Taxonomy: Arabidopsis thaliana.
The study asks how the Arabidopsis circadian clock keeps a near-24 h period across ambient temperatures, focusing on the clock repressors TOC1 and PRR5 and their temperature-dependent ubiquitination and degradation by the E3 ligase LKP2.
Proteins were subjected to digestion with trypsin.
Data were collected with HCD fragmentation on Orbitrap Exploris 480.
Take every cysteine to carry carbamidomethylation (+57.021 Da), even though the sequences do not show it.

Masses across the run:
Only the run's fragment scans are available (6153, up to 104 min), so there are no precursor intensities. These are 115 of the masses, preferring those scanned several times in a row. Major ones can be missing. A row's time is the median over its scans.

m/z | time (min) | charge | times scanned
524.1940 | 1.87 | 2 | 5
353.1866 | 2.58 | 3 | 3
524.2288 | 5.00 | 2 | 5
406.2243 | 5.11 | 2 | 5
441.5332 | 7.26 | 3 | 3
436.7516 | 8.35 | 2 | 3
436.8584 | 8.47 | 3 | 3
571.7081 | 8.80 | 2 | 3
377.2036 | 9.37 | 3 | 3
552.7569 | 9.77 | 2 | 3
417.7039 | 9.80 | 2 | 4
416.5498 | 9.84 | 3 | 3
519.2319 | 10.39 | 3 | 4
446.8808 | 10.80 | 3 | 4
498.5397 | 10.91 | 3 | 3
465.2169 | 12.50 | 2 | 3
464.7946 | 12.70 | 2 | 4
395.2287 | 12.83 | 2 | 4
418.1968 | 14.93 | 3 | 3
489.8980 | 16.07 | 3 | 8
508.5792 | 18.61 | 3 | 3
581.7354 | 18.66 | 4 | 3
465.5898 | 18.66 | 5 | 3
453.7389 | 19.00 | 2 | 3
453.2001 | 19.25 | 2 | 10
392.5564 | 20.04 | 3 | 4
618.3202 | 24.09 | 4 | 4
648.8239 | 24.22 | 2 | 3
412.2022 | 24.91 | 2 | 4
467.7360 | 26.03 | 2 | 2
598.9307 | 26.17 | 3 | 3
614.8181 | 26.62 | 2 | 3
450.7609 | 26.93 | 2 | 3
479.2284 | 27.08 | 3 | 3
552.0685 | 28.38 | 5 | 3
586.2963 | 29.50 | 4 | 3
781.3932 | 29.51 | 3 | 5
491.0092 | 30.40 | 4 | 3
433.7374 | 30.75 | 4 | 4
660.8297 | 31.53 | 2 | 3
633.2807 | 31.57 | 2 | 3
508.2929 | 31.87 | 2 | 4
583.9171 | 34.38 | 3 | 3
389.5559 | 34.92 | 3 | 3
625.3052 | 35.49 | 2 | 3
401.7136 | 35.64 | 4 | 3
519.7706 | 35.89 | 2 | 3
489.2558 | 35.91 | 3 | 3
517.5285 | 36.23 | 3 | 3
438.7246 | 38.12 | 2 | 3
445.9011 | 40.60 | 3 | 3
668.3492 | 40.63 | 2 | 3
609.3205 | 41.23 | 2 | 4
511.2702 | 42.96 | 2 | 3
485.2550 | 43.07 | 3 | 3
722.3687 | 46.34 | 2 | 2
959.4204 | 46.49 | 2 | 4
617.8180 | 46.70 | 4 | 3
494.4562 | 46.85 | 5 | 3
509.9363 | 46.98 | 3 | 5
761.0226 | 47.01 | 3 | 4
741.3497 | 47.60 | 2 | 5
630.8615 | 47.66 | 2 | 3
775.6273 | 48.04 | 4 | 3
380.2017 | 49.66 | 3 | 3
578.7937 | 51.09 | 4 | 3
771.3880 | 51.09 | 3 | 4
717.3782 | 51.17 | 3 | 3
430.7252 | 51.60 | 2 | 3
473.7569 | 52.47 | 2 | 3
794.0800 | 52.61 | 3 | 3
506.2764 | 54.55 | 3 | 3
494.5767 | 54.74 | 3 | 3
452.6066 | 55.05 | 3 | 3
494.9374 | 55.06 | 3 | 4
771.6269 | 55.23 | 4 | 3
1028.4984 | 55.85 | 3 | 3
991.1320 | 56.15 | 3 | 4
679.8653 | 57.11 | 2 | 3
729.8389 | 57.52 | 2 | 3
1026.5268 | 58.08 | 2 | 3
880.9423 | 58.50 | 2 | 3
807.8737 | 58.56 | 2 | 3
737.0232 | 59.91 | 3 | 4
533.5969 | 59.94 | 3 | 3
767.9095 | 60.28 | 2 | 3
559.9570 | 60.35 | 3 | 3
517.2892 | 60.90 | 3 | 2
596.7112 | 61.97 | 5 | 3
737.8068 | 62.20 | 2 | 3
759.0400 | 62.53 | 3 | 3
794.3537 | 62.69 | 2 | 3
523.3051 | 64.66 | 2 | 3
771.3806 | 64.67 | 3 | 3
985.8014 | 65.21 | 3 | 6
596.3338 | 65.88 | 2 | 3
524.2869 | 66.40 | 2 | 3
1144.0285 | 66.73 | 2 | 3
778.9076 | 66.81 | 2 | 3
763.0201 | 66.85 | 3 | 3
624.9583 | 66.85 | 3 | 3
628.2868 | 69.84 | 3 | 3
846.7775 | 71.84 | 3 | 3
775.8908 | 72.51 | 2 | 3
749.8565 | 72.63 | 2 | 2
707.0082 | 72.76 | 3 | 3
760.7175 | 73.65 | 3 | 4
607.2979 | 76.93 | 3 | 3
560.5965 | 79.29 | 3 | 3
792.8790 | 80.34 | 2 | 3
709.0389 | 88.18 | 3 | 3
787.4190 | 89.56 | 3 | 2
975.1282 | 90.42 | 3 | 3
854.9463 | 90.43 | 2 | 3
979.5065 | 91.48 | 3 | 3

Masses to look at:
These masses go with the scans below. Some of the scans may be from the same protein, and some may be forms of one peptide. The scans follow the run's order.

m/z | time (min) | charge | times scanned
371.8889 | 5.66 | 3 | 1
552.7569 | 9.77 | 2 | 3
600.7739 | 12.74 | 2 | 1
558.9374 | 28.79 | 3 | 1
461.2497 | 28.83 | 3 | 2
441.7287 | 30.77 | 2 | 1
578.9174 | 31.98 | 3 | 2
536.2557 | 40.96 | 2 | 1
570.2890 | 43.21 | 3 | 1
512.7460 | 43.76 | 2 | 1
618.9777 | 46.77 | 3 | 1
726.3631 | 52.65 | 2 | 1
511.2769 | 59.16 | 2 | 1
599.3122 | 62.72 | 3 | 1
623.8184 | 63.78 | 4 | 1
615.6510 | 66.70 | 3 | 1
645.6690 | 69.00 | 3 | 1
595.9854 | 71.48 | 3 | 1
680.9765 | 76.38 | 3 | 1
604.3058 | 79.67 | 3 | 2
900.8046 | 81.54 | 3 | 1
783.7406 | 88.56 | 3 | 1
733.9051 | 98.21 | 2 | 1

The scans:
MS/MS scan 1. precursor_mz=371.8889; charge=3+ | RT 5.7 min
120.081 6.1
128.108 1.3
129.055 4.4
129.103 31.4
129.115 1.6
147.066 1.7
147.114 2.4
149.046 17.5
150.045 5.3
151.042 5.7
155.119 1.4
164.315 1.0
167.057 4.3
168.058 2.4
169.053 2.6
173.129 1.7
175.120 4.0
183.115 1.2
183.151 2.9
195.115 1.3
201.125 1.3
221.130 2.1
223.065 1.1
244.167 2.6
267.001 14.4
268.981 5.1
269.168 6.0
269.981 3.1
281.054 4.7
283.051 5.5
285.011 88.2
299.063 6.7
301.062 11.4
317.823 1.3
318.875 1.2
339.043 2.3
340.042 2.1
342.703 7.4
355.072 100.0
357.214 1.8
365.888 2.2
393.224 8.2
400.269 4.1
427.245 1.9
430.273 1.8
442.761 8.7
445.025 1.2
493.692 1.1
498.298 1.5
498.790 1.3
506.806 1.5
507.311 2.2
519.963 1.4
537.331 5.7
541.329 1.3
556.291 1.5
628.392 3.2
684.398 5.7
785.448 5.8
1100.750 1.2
Matches:
* TKVTFHRPK (confidence 0.99)
What each peak is: y1 at 147.114, y2 at 244.167, y3 at 400.269, y4 at 537.331, y4++ at 269.168, y5 at 684.398, y5++ at 342.703, y6 at 785.448, y6++ at 393.224, y7++ at 442.761, y8++ at 506.806, b4 at 430.273, y1-H2O at 129.103, y8-NH3++ at 498.298, b7-NH3++ at 427.245, p-H2O+++ at 365.888, imm. F at 120.081, imm. R at 129.115

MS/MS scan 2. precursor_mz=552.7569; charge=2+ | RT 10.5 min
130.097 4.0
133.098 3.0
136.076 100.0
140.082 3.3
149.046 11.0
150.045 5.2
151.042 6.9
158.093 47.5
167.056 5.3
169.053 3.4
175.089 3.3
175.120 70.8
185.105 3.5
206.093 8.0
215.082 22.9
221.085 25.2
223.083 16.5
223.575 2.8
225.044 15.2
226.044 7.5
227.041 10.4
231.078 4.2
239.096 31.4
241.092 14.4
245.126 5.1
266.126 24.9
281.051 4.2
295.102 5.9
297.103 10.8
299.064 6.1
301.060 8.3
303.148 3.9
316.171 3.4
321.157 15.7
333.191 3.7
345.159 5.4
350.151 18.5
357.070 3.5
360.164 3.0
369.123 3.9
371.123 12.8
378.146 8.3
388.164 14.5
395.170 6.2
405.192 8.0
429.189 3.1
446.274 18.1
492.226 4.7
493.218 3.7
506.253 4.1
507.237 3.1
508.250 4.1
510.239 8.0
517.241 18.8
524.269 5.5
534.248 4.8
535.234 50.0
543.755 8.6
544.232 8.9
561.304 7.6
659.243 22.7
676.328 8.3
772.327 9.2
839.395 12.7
Matches: unassigned

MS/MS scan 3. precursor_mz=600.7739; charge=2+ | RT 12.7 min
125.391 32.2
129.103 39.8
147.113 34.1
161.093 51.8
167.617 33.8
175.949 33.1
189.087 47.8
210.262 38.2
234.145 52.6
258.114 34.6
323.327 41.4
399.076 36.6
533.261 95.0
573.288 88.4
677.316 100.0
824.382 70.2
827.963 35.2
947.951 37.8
Matches:
* TSSTFGSPSDSK (confidence 0.99)
What each peak is: y1 at 147.113, y2 at 234.145, y5 at 533.261, y7 at 677.316, y8 at 824.382, b2 at 189.087, y1-H2O at 129.103, a2 at 161.093

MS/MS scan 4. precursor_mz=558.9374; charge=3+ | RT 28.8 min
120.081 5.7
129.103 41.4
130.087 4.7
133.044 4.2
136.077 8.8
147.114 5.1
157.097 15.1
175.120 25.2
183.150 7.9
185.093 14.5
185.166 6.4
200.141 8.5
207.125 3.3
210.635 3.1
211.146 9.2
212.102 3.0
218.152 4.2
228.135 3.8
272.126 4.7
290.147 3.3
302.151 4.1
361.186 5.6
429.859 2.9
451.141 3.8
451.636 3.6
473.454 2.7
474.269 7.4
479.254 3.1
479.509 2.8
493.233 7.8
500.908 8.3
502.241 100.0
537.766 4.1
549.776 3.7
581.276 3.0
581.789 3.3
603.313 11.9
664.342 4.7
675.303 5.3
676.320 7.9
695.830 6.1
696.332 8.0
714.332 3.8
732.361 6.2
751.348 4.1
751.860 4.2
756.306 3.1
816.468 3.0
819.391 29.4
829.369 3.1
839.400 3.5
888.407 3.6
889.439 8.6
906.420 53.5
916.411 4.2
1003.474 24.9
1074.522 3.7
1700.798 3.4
Matches:
* GVQGATSHCLGQNFAK (confidence 0.99)
What each peak is: y1 at 147.114, y2 at 218.152, y4 at 479.254, y6 at 664.342, y9 at 1074.522, y9++ at 537.766, y10++ at 581.276, y13++ at 695.830, b2 at 157.097, y1-NH3 at 130.087, y2-H2O at 200.141, y14-NH3++ at 751.348, a2 at 129.103, imm. F at 120.081, imm. C(cam) at 133.044, y13++ isotope at 696.332

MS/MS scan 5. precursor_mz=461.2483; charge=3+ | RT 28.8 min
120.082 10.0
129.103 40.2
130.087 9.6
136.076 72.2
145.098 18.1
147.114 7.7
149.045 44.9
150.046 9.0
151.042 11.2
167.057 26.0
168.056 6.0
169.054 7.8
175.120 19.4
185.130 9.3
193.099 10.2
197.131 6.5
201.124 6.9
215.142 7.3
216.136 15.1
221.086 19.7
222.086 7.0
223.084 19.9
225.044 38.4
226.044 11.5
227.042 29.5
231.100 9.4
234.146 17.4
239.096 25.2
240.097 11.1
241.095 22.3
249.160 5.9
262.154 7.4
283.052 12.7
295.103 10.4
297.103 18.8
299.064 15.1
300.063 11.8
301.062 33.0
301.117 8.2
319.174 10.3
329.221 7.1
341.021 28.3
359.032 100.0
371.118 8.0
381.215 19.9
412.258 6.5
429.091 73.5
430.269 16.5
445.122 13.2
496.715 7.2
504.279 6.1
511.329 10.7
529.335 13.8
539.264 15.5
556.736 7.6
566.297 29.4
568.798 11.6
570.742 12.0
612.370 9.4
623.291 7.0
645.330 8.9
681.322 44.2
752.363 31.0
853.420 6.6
Matches:
* SKITVTADGQFSK (confidence 0.99)
What each peak is: y1 at 147.114, y2 at 234.146, y3 at 381.215, y5 at 566.297, y6 at 681.322, y7 at 752.363, y8 at 853.420, b2 at 216.136, b3 at 329.221, b4 at 430.269, b5 at 529.335, y1-H2O at 129.103, y1-NH3 at 130.087, b4-H2O at 412.258, b5-H2O at 511.329, b6-H2O at 612.370, internal DGQ at 301.117, imm. F at 120.082

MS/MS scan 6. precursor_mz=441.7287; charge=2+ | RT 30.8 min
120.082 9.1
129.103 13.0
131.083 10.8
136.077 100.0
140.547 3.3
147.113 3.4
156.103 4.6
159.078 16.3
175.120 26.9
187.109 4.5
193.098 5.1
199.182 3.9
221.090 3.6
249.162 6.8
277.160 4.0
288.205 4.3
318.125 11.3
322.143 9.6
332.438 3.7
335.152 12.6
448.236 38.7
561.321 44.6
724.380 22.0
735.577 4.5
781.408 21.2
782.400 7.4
Matches:
* GTYICIR (confidence 0.98)
What each peak is: y1 at 175.120, y2 at 288.205, y3 at 448.236, y4 at 561.321, y5 at 724.380, b2 at 159.078, b3 at 322.143, a2 at 131.083, imm. Y at 136.077

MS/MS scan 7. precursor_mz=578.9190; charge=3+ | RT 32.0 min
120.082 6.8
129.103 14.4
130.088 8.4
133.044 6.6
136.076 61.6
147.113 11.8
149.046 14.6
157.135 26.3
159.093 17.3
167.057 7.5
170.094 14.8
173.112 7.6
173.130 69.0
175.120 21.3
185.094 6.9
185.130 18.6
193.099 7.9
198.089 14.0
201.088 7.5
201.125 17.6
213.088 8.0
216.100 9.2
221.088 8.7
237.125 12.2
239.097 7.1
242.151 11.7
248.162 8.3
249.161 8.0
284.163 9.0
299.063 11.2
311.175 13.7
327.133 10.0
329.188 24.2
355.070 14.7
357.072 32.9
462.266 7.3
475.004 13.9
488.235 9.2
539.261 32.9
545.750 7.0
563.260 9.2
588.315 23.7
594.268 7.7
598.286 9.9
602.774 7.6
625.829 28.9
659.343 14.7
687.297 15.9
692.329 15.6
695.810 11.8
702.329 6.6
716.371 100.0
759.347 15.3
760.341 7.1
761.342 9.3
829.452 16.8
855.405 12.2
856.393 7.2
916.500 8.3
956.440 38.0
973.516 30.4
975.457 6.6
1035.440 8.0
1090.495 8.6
Matches:
* GGTEWNDGAEHEGFTK (confidence 0.90)
What each peak is: y1 at 147.113, y2 at 248.162, y9 at 975.457, y9++ at 488.235, y10 at 1090.495, y10++ at 545.750, y11++ at 602.774, y12++ at 695.810, y13++ at 760.341, b3 at 216.100, y1-H2O at 129.103, y1-NH3 at 130.088, y11-NH3++ at 594.268, y12-NH3++ at 687.297, b3-H2O at 198.089, b4-H2O at 327.133, imm. F at 120.082, imm. W at 159.093
Probably co-isolated: ALGSIGAGTTPGR, charge 2, m/z 579.32; its peaks: y1 at 175.120, b2 at 185.130, b3 at 242.151, y6 at 588.315, y8 at 716.371, b10 at 829.452, y11 at 973.516

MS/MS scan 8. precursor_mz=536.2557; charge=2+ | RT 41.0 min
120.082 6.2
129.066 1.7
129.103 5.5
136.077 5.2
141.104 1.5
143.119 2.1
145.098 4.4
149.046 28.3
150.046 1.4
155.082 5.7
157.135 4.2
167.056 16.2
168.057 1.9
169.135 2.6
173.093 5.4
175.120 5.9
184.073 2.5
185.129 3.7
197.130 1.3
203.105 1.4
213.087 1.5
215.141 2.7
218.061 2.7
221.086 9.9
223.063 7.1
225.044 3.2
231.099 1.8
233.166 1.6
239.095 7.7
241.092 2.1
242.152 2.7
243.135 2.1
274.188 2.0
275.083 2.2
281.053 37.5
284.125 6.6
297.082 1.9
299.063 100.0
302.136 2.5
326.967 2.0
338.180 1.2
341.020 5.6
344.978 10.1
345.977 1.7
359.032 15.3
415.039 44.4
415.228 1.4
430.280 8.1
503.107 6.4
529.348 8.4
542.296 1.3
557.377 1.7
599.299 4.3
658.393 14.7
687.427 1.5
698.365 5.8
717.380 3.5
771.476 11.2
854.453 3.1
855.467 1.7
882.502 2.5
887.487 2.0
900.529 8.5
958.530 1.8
Matches:
* GCGVVGFYGR (confidence 0.90)
What each peak is: y1 at 175.120, y5 at 599.299, y6 at 698.365, y8 at 854.453, b2 at 218.061, b3 at 275.083, imm. F at 120.082, imm. Y at 136.077
Probably co-isolated: ATEIEVGVVR, charge 2, m/z 536.80; its peaks: b2 at 173.093, y2 at 274.188, b3 at 302.136, y4 at 430.280, y5 at 529.348, y6 at 658.393, y7 at 771.476

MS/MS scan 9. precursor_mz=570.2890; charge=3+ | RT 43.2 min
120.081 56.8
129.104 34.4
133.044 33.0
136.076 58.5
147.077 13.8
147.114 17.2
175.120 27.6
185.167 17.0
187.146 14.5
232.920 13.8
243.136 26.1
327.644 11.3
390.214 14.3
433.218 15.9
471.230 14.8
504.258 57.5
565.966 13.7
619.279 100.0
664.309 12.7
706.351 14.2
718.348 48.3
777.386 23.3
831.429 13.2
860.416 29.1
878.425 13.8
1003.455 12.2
Matches:
* EKGGYEITIVDASNGR (confidence 0.90)
What each peak is: y1 at 175.120, y4 at 433.218, y5 at 504.258, y6 at 619.279, y7 at 718.348, y8 at 831.429, b7 at 777.386, b8 at 878.425, b8-H2O at 860.416, internal EI at 243.136, imm. Y at 136.076

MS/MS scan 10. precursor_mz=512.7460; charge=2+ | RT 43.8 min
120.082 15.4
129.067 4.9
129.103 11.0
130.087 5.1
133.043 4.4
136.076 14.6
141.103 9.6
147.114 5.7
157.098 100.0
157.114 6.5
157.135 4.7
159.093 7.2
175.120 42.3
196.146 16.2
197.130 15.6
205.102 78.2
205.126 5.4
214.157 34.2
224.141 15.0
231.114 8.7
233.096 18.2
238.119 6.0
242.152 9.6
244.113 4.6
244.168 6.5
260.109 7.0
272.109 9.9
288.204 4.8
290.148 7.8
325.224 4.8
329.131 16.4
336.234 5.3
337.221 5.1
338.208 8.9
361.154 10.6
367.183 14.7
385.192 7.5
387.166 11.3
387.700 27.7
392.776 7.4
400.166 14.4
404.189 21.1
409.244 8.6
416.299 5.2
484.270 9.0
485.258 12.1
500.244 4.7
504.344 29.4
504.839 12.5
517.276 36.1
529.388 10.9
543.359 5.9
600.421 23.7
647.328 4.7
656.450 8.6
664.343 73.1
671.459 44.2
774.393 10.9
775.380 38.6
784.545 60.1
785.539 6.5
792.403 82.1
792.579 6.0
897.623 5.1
Matches:
* TMQFLNDR (confidence 0.99)
What each peak is: y1 at 175.120, y2 at 290.148, y3 at 404.189, y4 at 517.276, y5 at 664.343, y6 at 792.403, b2 at 233.096, b3 at 361.154, y3-NH3 at 387.166, y4-NH3 at 500.244, y5-NH3 at 647.328, y6-H2O at 774.393, y6-NH3 at 775.380, y6-H2O++ at 387.700, a2 at 205.102, internal MQ at 260.109, imm. F at 120.082

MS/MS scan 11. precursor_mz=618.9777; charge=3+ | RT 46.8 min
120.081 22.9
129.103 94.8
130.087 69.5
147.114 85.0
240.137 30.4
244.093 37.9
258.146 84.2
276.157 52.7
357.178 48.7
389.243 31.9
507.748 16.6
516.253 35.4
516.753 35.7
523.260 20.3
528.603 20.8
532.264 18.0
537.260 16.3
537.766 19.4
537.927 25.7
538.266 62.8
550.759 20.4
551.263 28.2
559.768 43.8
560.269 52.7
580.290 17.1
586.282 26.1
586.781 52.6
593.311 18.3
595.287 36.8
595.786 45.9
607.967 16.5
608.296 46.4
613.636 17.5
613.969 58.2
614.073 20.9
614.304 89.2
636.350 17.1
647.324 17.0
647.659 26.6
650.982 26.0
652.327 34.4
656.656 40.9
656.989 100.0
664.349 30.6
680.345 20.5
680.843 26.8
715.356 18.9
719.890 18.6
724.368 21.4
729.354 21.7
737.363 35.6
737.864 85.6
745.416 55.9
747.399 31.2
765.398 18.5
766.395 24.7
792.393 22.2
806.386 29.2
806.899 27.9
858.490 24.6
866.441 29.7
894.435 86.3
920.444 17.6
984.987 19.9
Matches: no confident match

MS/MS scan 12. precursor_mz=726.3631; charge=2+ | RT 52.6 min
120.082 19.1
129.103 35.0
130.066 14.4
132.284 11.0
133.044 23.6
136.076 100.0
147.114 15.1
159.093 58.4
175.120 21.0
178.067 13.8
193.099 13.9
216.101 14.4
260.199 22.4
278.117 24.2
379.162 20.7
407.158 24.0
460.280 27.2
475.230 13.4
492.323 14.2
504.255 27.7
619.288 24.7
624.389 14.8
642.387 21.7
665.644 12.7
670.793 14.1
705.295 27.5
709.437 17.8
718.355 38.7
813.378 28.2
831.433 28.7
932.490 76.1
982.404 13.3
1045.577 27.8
Relative to scan 9, this peptide measures about 257.13 Da lighter. Recurring here: that scan's y1, y5, y6, y7 and y8.
Matches:
* GGYEITIVDASNGR (confidence 0.99)
What each peak is: y1 at 175.120, y5 at 504.255, y6 at 619.288, y7 at 718.355, y8 at 831.433, y9 at 932.490, y10 at 1045.577, b3 at 278.117, b4 at 407.158, a4 at 379.162, imm. Y at 136.076

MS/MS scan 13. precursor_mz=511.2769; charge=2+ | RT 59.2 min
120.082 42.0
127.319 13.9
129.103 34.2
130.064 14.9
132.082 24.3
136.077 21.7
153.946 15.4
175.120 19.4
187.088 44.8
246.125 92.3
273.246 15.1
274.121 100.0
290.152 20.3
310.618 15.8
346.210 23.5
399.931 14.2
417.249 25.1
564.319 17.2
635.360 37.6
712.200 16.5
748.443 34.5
Matches:
* SWLAFAAQK (confidence 0.99)
What each peak is: y3 at 346.210, y4 at 417.249, y5 at 564.319, y6 at 635.360, y7 at 748.443, b2 at 274.121, y1-H2O at 129.103, a2 at 246.125, internal AFA at 290.152, imm. F at 120.082

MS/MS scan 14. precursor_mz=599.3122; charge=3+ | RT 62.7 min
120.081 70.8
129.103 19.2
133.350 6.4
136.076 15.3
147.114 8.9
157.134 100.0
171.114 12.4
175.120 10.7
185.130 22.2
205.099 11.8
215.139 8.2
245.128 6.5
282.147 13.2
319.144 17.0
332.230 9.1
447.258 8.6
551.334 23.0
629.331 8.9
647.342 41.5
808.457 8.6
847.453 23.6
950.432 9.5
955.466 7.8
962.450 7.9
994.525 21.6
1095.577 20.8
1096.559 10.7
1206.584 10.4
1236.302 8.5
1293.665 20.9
Matches:
* AIFGNPTTFSLAEDGKK (confidence 0.99)
What each peak is: y1 at 147.114, y3 at 332.230, y4 at 447.258, y6 at 647.342, y8 at 847.453, y9 at 994.525, y10 at 1095.577, y12 at 1293.665, b2 at 185.130, y1-H2O at 129.103, y6-H2O at 629.331, a2 at 157.134, internal FG at 205.099, internal FGN at 319.144, imm. F at 120.081

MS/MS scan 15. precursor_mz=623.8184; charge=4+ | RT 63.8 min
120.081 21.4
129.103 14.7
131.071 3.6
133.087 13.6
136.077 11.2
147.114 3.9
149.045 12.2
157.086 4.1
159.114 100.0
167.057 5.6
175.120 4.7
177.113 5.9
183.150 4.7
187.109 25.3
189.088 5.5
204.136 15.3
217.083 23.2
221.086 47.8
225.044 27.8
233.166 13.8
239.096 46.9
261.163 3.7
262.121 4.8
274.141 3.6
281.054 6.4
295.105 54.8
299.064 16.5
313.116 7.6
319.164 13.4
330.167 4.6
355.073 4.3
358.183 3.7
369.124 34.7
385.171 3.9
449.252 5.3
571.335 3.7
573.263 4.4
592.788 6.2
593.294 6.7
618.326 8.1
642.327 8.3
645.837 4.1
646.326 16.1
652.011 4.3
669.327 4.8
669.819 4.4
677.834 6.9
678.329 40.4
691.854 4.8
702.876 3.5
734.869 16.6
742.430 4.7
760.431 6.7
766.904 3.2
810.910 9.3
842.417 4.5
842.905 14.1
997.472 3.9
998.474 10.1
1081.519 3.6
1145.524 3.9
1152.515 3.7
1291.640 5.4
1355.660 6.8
Matches:
* FLYDKDSQIVVGDDHGSNTLLR (confidence 0.90)
What each peak is: y1 at 175.120, y7 at 760.431, y8++ at 449.252, y11++ at 592.788, y12++ at 642.327, y13++ at 691.854, y18+++ at 652.011, b2 at 261.163, b8 at 997.472, y7-H2O at 742.430, b11-NH3 at 1291.640, b11-H2O++ at 645.837, b11-NH3++ at 646.326, a2 at 233.166, imm. F at 120.081, imm. Y at 136.077, y11++ isotope at 593.294

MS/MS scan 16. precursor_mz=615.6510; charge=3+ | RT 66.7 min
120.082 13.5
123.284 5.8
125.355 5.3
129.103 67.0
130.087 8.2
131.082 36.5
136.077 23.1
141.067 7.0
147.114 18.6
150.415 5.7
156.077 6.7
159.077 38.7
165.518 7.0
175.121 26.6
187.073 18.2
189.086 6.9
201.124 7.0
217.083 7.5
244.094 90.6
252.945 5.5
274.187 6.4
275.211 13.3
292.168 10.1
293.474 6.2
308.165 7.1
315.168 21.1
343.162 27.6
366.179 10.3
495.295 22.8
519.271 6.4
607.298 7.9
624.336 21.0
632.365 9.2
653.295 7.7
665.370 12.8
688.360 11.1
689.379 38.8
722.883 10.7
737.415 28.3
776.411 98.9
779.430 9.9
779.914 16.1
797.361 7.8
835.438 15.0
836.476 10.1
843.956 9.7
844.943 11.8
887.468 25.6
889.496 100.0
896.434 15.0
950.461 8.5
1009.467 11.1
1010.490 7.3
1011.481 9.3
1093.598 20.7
Matches:
* ASELDHVQEVLEGYKK (confidence 0.99)
What each peak is: y1 at 147.114, y2 at 275.211, y4 at 495.295, y5 at 624.336, y6 at 737.415, y9 at 1093.598, y11++ at 665.370, y12++ at 722.883, y13++ at 779.430, y14++ at 843.956, y15++ at 887.468, b2 at 159.077, b6 at 653.295, b9 at 1009.467, y1-H2O at 129.103, y1-NH3 at 130.087, y14-NH3++ at 835.438, b2-H2O at 141.067, a2 at 131.082, internal LDH at 366.179, imm. Y at 136.077

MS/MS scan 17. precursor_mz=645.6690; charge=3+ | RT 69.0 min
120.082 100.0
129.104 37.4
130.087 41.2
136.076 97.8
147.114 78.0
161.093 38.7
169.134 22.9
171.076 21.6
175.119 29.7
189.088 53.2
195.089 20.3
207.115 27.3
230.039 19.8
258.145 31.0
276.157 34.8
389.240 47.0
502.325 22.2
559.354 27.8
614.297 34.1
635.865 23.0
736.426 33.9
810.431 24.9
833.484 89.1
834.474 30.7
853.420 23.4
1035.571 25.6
Matches:
* TSQLFGHETTPSFILEK (confidence 0.99)
What each peak is: y1 at 147.114, y2 at 276.157, y3 at 389.240, y4 at 502.325, y6 at 736.426, y7 at 833.484, y9 at 1035.571, b2 at 189.088, y1-H2O at 129.104, y1-NH3 at 130.087, y2-H2O at 258.145, b2-H2O at 171.076, a2 at 161.093, internal GH at 195.089, imm. F at 120.082

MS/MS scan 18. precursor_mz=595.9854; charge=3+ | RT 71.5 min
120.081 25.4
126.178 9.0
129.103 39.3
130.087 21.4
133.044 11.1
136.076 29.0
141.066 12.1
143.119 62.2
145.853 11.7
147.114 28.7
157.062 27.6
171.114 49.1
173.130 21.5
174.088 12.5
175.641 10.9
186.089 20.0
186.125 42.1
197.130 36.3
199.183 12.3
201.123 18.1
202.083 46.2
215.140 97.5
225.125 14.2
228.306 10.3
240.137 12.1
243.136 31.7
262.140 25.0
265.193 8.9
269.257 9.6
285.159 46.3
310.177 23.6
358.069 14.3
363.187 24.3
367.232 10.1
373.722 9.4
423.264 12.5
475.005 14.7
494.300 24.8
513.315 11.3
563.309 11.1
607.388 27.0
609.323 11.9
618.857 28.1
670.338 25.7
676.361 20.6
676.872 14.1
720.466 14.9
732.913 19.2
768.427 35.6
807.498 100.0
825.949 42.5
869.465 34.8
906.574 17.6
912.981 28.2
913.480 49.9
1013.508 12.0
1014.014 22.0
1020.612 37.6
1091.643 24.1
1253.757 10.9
Matches:
* LGNASGM(ox)APRAHIAIYK (confidence 0.90)
What each peak is: y1 at 147.114, y2 at 310.177, y3 at 423.264, y4 at 494.300, y5 at 607.388, b2 at 171.114, b3 at 285.159, y1-H2O at 129.103, y1-NH3 at 130.087, a2 at 143.119, imm. Y at 136.076

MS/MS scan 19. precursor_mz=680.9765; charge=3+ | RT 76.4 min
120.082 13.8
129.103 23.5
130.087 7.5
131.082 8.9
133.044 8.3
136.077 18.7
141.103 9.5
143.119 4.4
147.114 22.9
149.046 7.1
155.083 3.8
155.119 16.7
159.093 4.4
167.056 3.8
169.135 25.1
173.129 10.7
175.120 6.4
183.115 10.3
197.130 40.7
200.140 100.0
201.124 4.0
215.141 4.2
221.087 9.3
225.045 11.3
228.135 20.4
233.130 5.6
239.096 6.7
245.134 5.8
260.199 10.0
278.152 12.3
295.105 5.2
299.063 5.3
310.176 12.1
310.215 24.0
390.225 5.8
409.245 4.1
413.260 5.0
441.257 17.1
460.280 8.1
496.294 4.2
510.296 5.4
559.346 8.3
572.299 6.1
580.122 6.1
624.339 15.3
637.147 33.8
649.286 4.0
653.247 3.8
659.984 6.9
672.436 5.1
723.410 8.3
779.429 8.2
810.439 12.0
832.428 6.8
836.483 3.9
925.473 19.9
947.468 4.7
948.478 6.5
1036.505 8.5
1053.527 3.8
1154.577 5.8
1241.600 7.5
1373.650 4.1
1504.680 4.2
Matches: not identified
Part of the spectrum fits: NIPVIMMSTQDSVNTVYK, charge 3, m/z 680.68; its peaks: y1 at 147.114, b2 at 228.135, y2 at 310.176, y3 at 409.245, y5 at 624.339, y7 at 810.439, y9 at 1053.527, y11 at 1241.600

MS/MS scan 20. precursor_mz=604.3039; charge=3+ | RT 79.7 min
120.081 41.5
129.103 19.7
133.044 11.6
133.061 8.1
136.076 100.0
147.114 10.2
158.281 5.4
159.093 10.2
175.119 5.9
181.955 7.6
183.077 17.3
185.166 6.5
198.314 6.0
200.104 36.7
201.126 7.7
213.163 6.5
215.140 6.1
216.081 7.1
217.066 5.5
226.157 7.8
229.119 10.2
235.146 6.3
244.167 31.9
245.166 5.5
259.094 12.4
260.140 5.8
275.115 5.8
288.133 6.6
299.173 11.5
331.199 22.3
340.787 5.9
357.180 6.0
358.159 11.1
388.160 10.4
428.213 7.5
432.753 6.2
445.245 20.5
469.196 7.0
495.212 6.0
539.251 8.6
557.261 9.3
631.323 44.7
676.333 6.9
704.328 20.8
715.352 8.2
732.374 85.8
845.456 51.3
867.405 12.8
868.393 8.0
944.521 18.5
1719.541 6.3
Matches:
* AQVEEFYVITWNSPK (confidence 0.99)
What each peak is: y1 at 147.114, y2 at 244.167, y3 at 331.199, y4 at 445.245, y5 at 631.323, y6 at 732.374, y7 at 845.456, y8 at 944.521, b2 at 200.104, b3 at 299.173, b4 at 428.213, b5 at 557.261, b6 at 704.328, y1-H2O at 129.103, y2-H2O at 226.157, y6-NH3 at 715.352, b2-NH3 at 183.077, b5-H2O at 539.251, a6 at 676.333, internal VI-CO at 185.166, internal VE-CO at 201.126, internal VI at 213.163, internal IT at 215.140, internal VE at 229.119, internal EE at 259.094, internal QVE at 357.180, imm. F at 120.081, imm. Y at 136.076, imm. W at 159.093

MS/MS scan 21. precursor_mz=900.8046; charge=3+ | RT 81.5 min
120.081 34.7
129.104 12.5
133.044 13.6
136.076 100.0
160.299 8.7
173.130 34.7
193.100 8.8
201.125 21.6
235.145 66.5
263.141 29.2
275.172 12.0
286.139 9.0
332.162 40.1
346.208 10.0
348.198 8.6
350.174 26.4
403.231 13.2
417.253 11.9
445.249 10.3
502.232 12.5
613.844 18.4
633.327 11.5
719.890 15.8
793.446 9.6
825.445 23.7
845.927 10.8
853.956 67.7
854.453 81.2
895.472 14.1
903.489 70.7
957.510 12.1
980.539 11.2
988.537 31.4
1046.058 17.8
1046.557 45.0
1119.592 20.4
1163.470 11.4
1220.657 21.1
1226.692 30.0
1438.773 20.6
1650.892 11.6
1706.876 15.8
Matches:
* YVSLFDGIVGPNPDIRPINTEGAQK (confidence 0.99)
What each peak is: y2 at 275.172, y3 at 346.208, y4 at 403.231, y6 at 633.327, y9 at 957.510, y11 at 1226.692, y11++ at 613.844, y13 at 1438.773, y13++ at 719.890, y15++ at 825.445, y16 at 1706.876, y16++ at 853.956, y17++ at 903.489, y19++ at 988.537, y20++ at 1046.058, y21++ at 1119.592, b2 at 263.141, b3 at 350.174, b8 at 895.472, y1-H2O at 129.104, b3-H2O at 332.162, b4-H2O at 445.249, a2 at 235.145, internal SL-CO at 173.130, internal SL at 201.125, imm. F at 120.081, imm. Y at 136.076, y16++ isotope at 854.453

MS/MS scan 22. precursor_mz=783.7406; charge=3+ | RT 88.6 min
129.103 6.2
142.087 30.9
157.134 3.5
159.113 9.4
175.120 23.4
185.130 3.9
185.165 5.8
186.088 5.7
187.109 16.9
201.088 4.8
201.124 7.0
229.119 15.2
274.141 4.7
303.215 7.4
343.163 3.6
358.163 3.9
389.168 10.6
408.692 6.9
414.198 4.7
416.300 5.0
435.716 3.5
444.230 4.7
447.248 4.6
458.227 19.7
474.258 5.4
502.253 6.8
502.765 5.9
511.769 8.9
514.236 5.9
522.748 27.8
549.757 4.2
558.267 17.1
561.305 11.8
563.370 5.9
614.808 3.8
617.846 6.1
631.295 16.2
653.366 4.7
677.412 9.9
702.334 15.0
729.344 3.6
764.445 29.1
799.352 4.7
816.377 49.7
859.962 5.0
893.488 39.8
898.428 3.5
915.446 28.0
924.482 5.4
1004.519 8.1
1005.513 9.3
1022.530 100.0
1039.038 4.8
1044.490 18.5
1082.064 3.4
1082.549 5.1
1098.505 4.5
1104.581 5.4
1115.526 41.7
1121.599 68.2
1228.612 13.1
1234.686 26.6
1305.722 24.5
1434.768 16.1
Matches:
* TALTEADNVIAISPDDAAGHIVR (confidence 0.55)
* none of these (confidence 0.45)
What each peak is: y1 at 175.120, y14 at 1434.768, b7 at 702.334, b8 at 816.377, b9 at 915.446, b8-NH3 at 799.352, b9-NH3 at 898.428, b11-NH3 at 1082.549

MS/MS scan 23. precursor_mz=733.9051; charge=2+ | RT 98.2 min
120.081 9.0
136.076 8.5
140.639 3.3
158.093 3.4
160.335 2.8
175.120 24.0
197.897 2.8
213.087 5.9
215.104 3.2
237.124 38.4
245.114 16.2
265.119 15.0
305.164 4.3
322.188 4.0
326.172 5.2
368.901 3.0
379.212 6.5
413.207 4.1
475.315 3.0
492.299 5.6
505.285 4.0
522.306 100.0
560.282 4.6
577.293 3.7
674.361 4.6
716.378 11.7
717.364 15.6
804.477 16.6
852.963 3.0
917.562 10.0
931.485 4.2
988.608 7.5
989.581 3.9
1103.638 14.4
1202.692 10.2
Matches:
* TYVDALAQILGFR (confidence 0.99)
What each peak is: y1 at 175.120, y2 at 322.188, y3 at 379.212, y4 at 492.299, y7 at 804.477, y8 at 917.562, y9 at 988.608, y10 at 1103.638, y11 at 1202.692, b2 at 265.119, y1-NH3 at 158.093, y2-NH3 at 305.164, b7-H2O at 716.378, a2 at 237.124, internal VD at 215.104, imm. F at 120.081, imm. Y at 136.076

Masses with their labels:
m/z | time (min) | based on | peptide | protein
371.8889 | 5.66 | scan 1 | TKVTFHRPK | RPL23AA (or a close relative)
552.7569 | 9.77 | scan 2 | unknown | -
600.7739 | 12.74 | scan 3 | TSSTFGSPSDSK | JAL16
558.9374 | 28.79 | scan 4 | GVQGATSHCLGQNFAK | At3g62120
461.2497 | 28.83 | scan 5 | SKITVTADGQFSK | RPL22B (or a close relative)
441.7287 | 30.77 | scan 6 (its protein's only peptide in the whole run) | GTYICIR | At1g66610 (rests on one peptide)
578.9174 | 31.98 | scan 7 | GGTEWNDGAEHEGFTK | JAL16
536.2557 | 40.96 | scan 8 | GCGVVGFYGR | JAL16
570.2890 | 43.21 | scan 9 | EKGGYEITIVDASNGR | petA
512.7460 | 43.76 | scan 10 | TMQFLNDR | -
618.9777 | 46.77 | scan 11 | unknown | -
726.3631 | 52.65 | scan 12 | GGYEITIVDASNGR | petA
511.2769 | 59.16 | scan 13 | SWLAFAAQK | MS1 (or a close relative)
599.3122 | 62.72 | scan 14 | AIFGNPTTFSLAEDGKK | JAL16
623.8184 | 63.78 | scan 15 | FLYDKDSQIVVGDDHGSNTLLR | JAL16
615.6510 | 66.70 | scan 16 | ASELDHVQEVLEGYKK | -
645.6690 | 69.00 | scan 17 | TSQLFGHETTPSFILEK | JAL16
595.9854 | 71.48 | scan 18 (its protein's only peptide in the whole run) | LGNASGM(ox)APRAHIAIYK | SBT2.1 (rests on one peptide)
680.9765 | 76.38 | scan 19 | unknown | -
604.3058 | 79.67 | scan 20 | AQVEEFYVITWNSPK | psaD1 (or a close relative)
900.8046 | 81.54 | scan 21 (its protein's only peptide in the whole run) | YVSLFDGIVGPNPDIRPINTEGAQK | non-specific serine/threonine protein kinase (A0A7G2EDA2) (rests on one peptide)
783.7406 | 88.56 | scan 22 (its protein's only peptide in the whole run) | TALTEADNVIAISPDDAAGHIVR (uncertain) | hypothetical protein (A0A178UQ48), if the peptide is right (rests on one peptide)
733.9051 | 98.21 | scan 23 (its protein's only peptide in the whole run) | TYVDALAQILGFR | At1g33811 (rests on one peptide)

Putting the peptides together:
- Scans 3, 7, 8, 14, 15 and 17: 6 peptides of Jacalin-related lectin 16 (JAL16, O80735). These scans cover residues 50-66, 100-115, 337-348, 355-364, 424-445 and 487-503 of its 531 residues.
- Scans 9 and 12: 2 peptides of Cytochrome f (petA, P56771). These scans cover residues 221-236 of its 320 residues.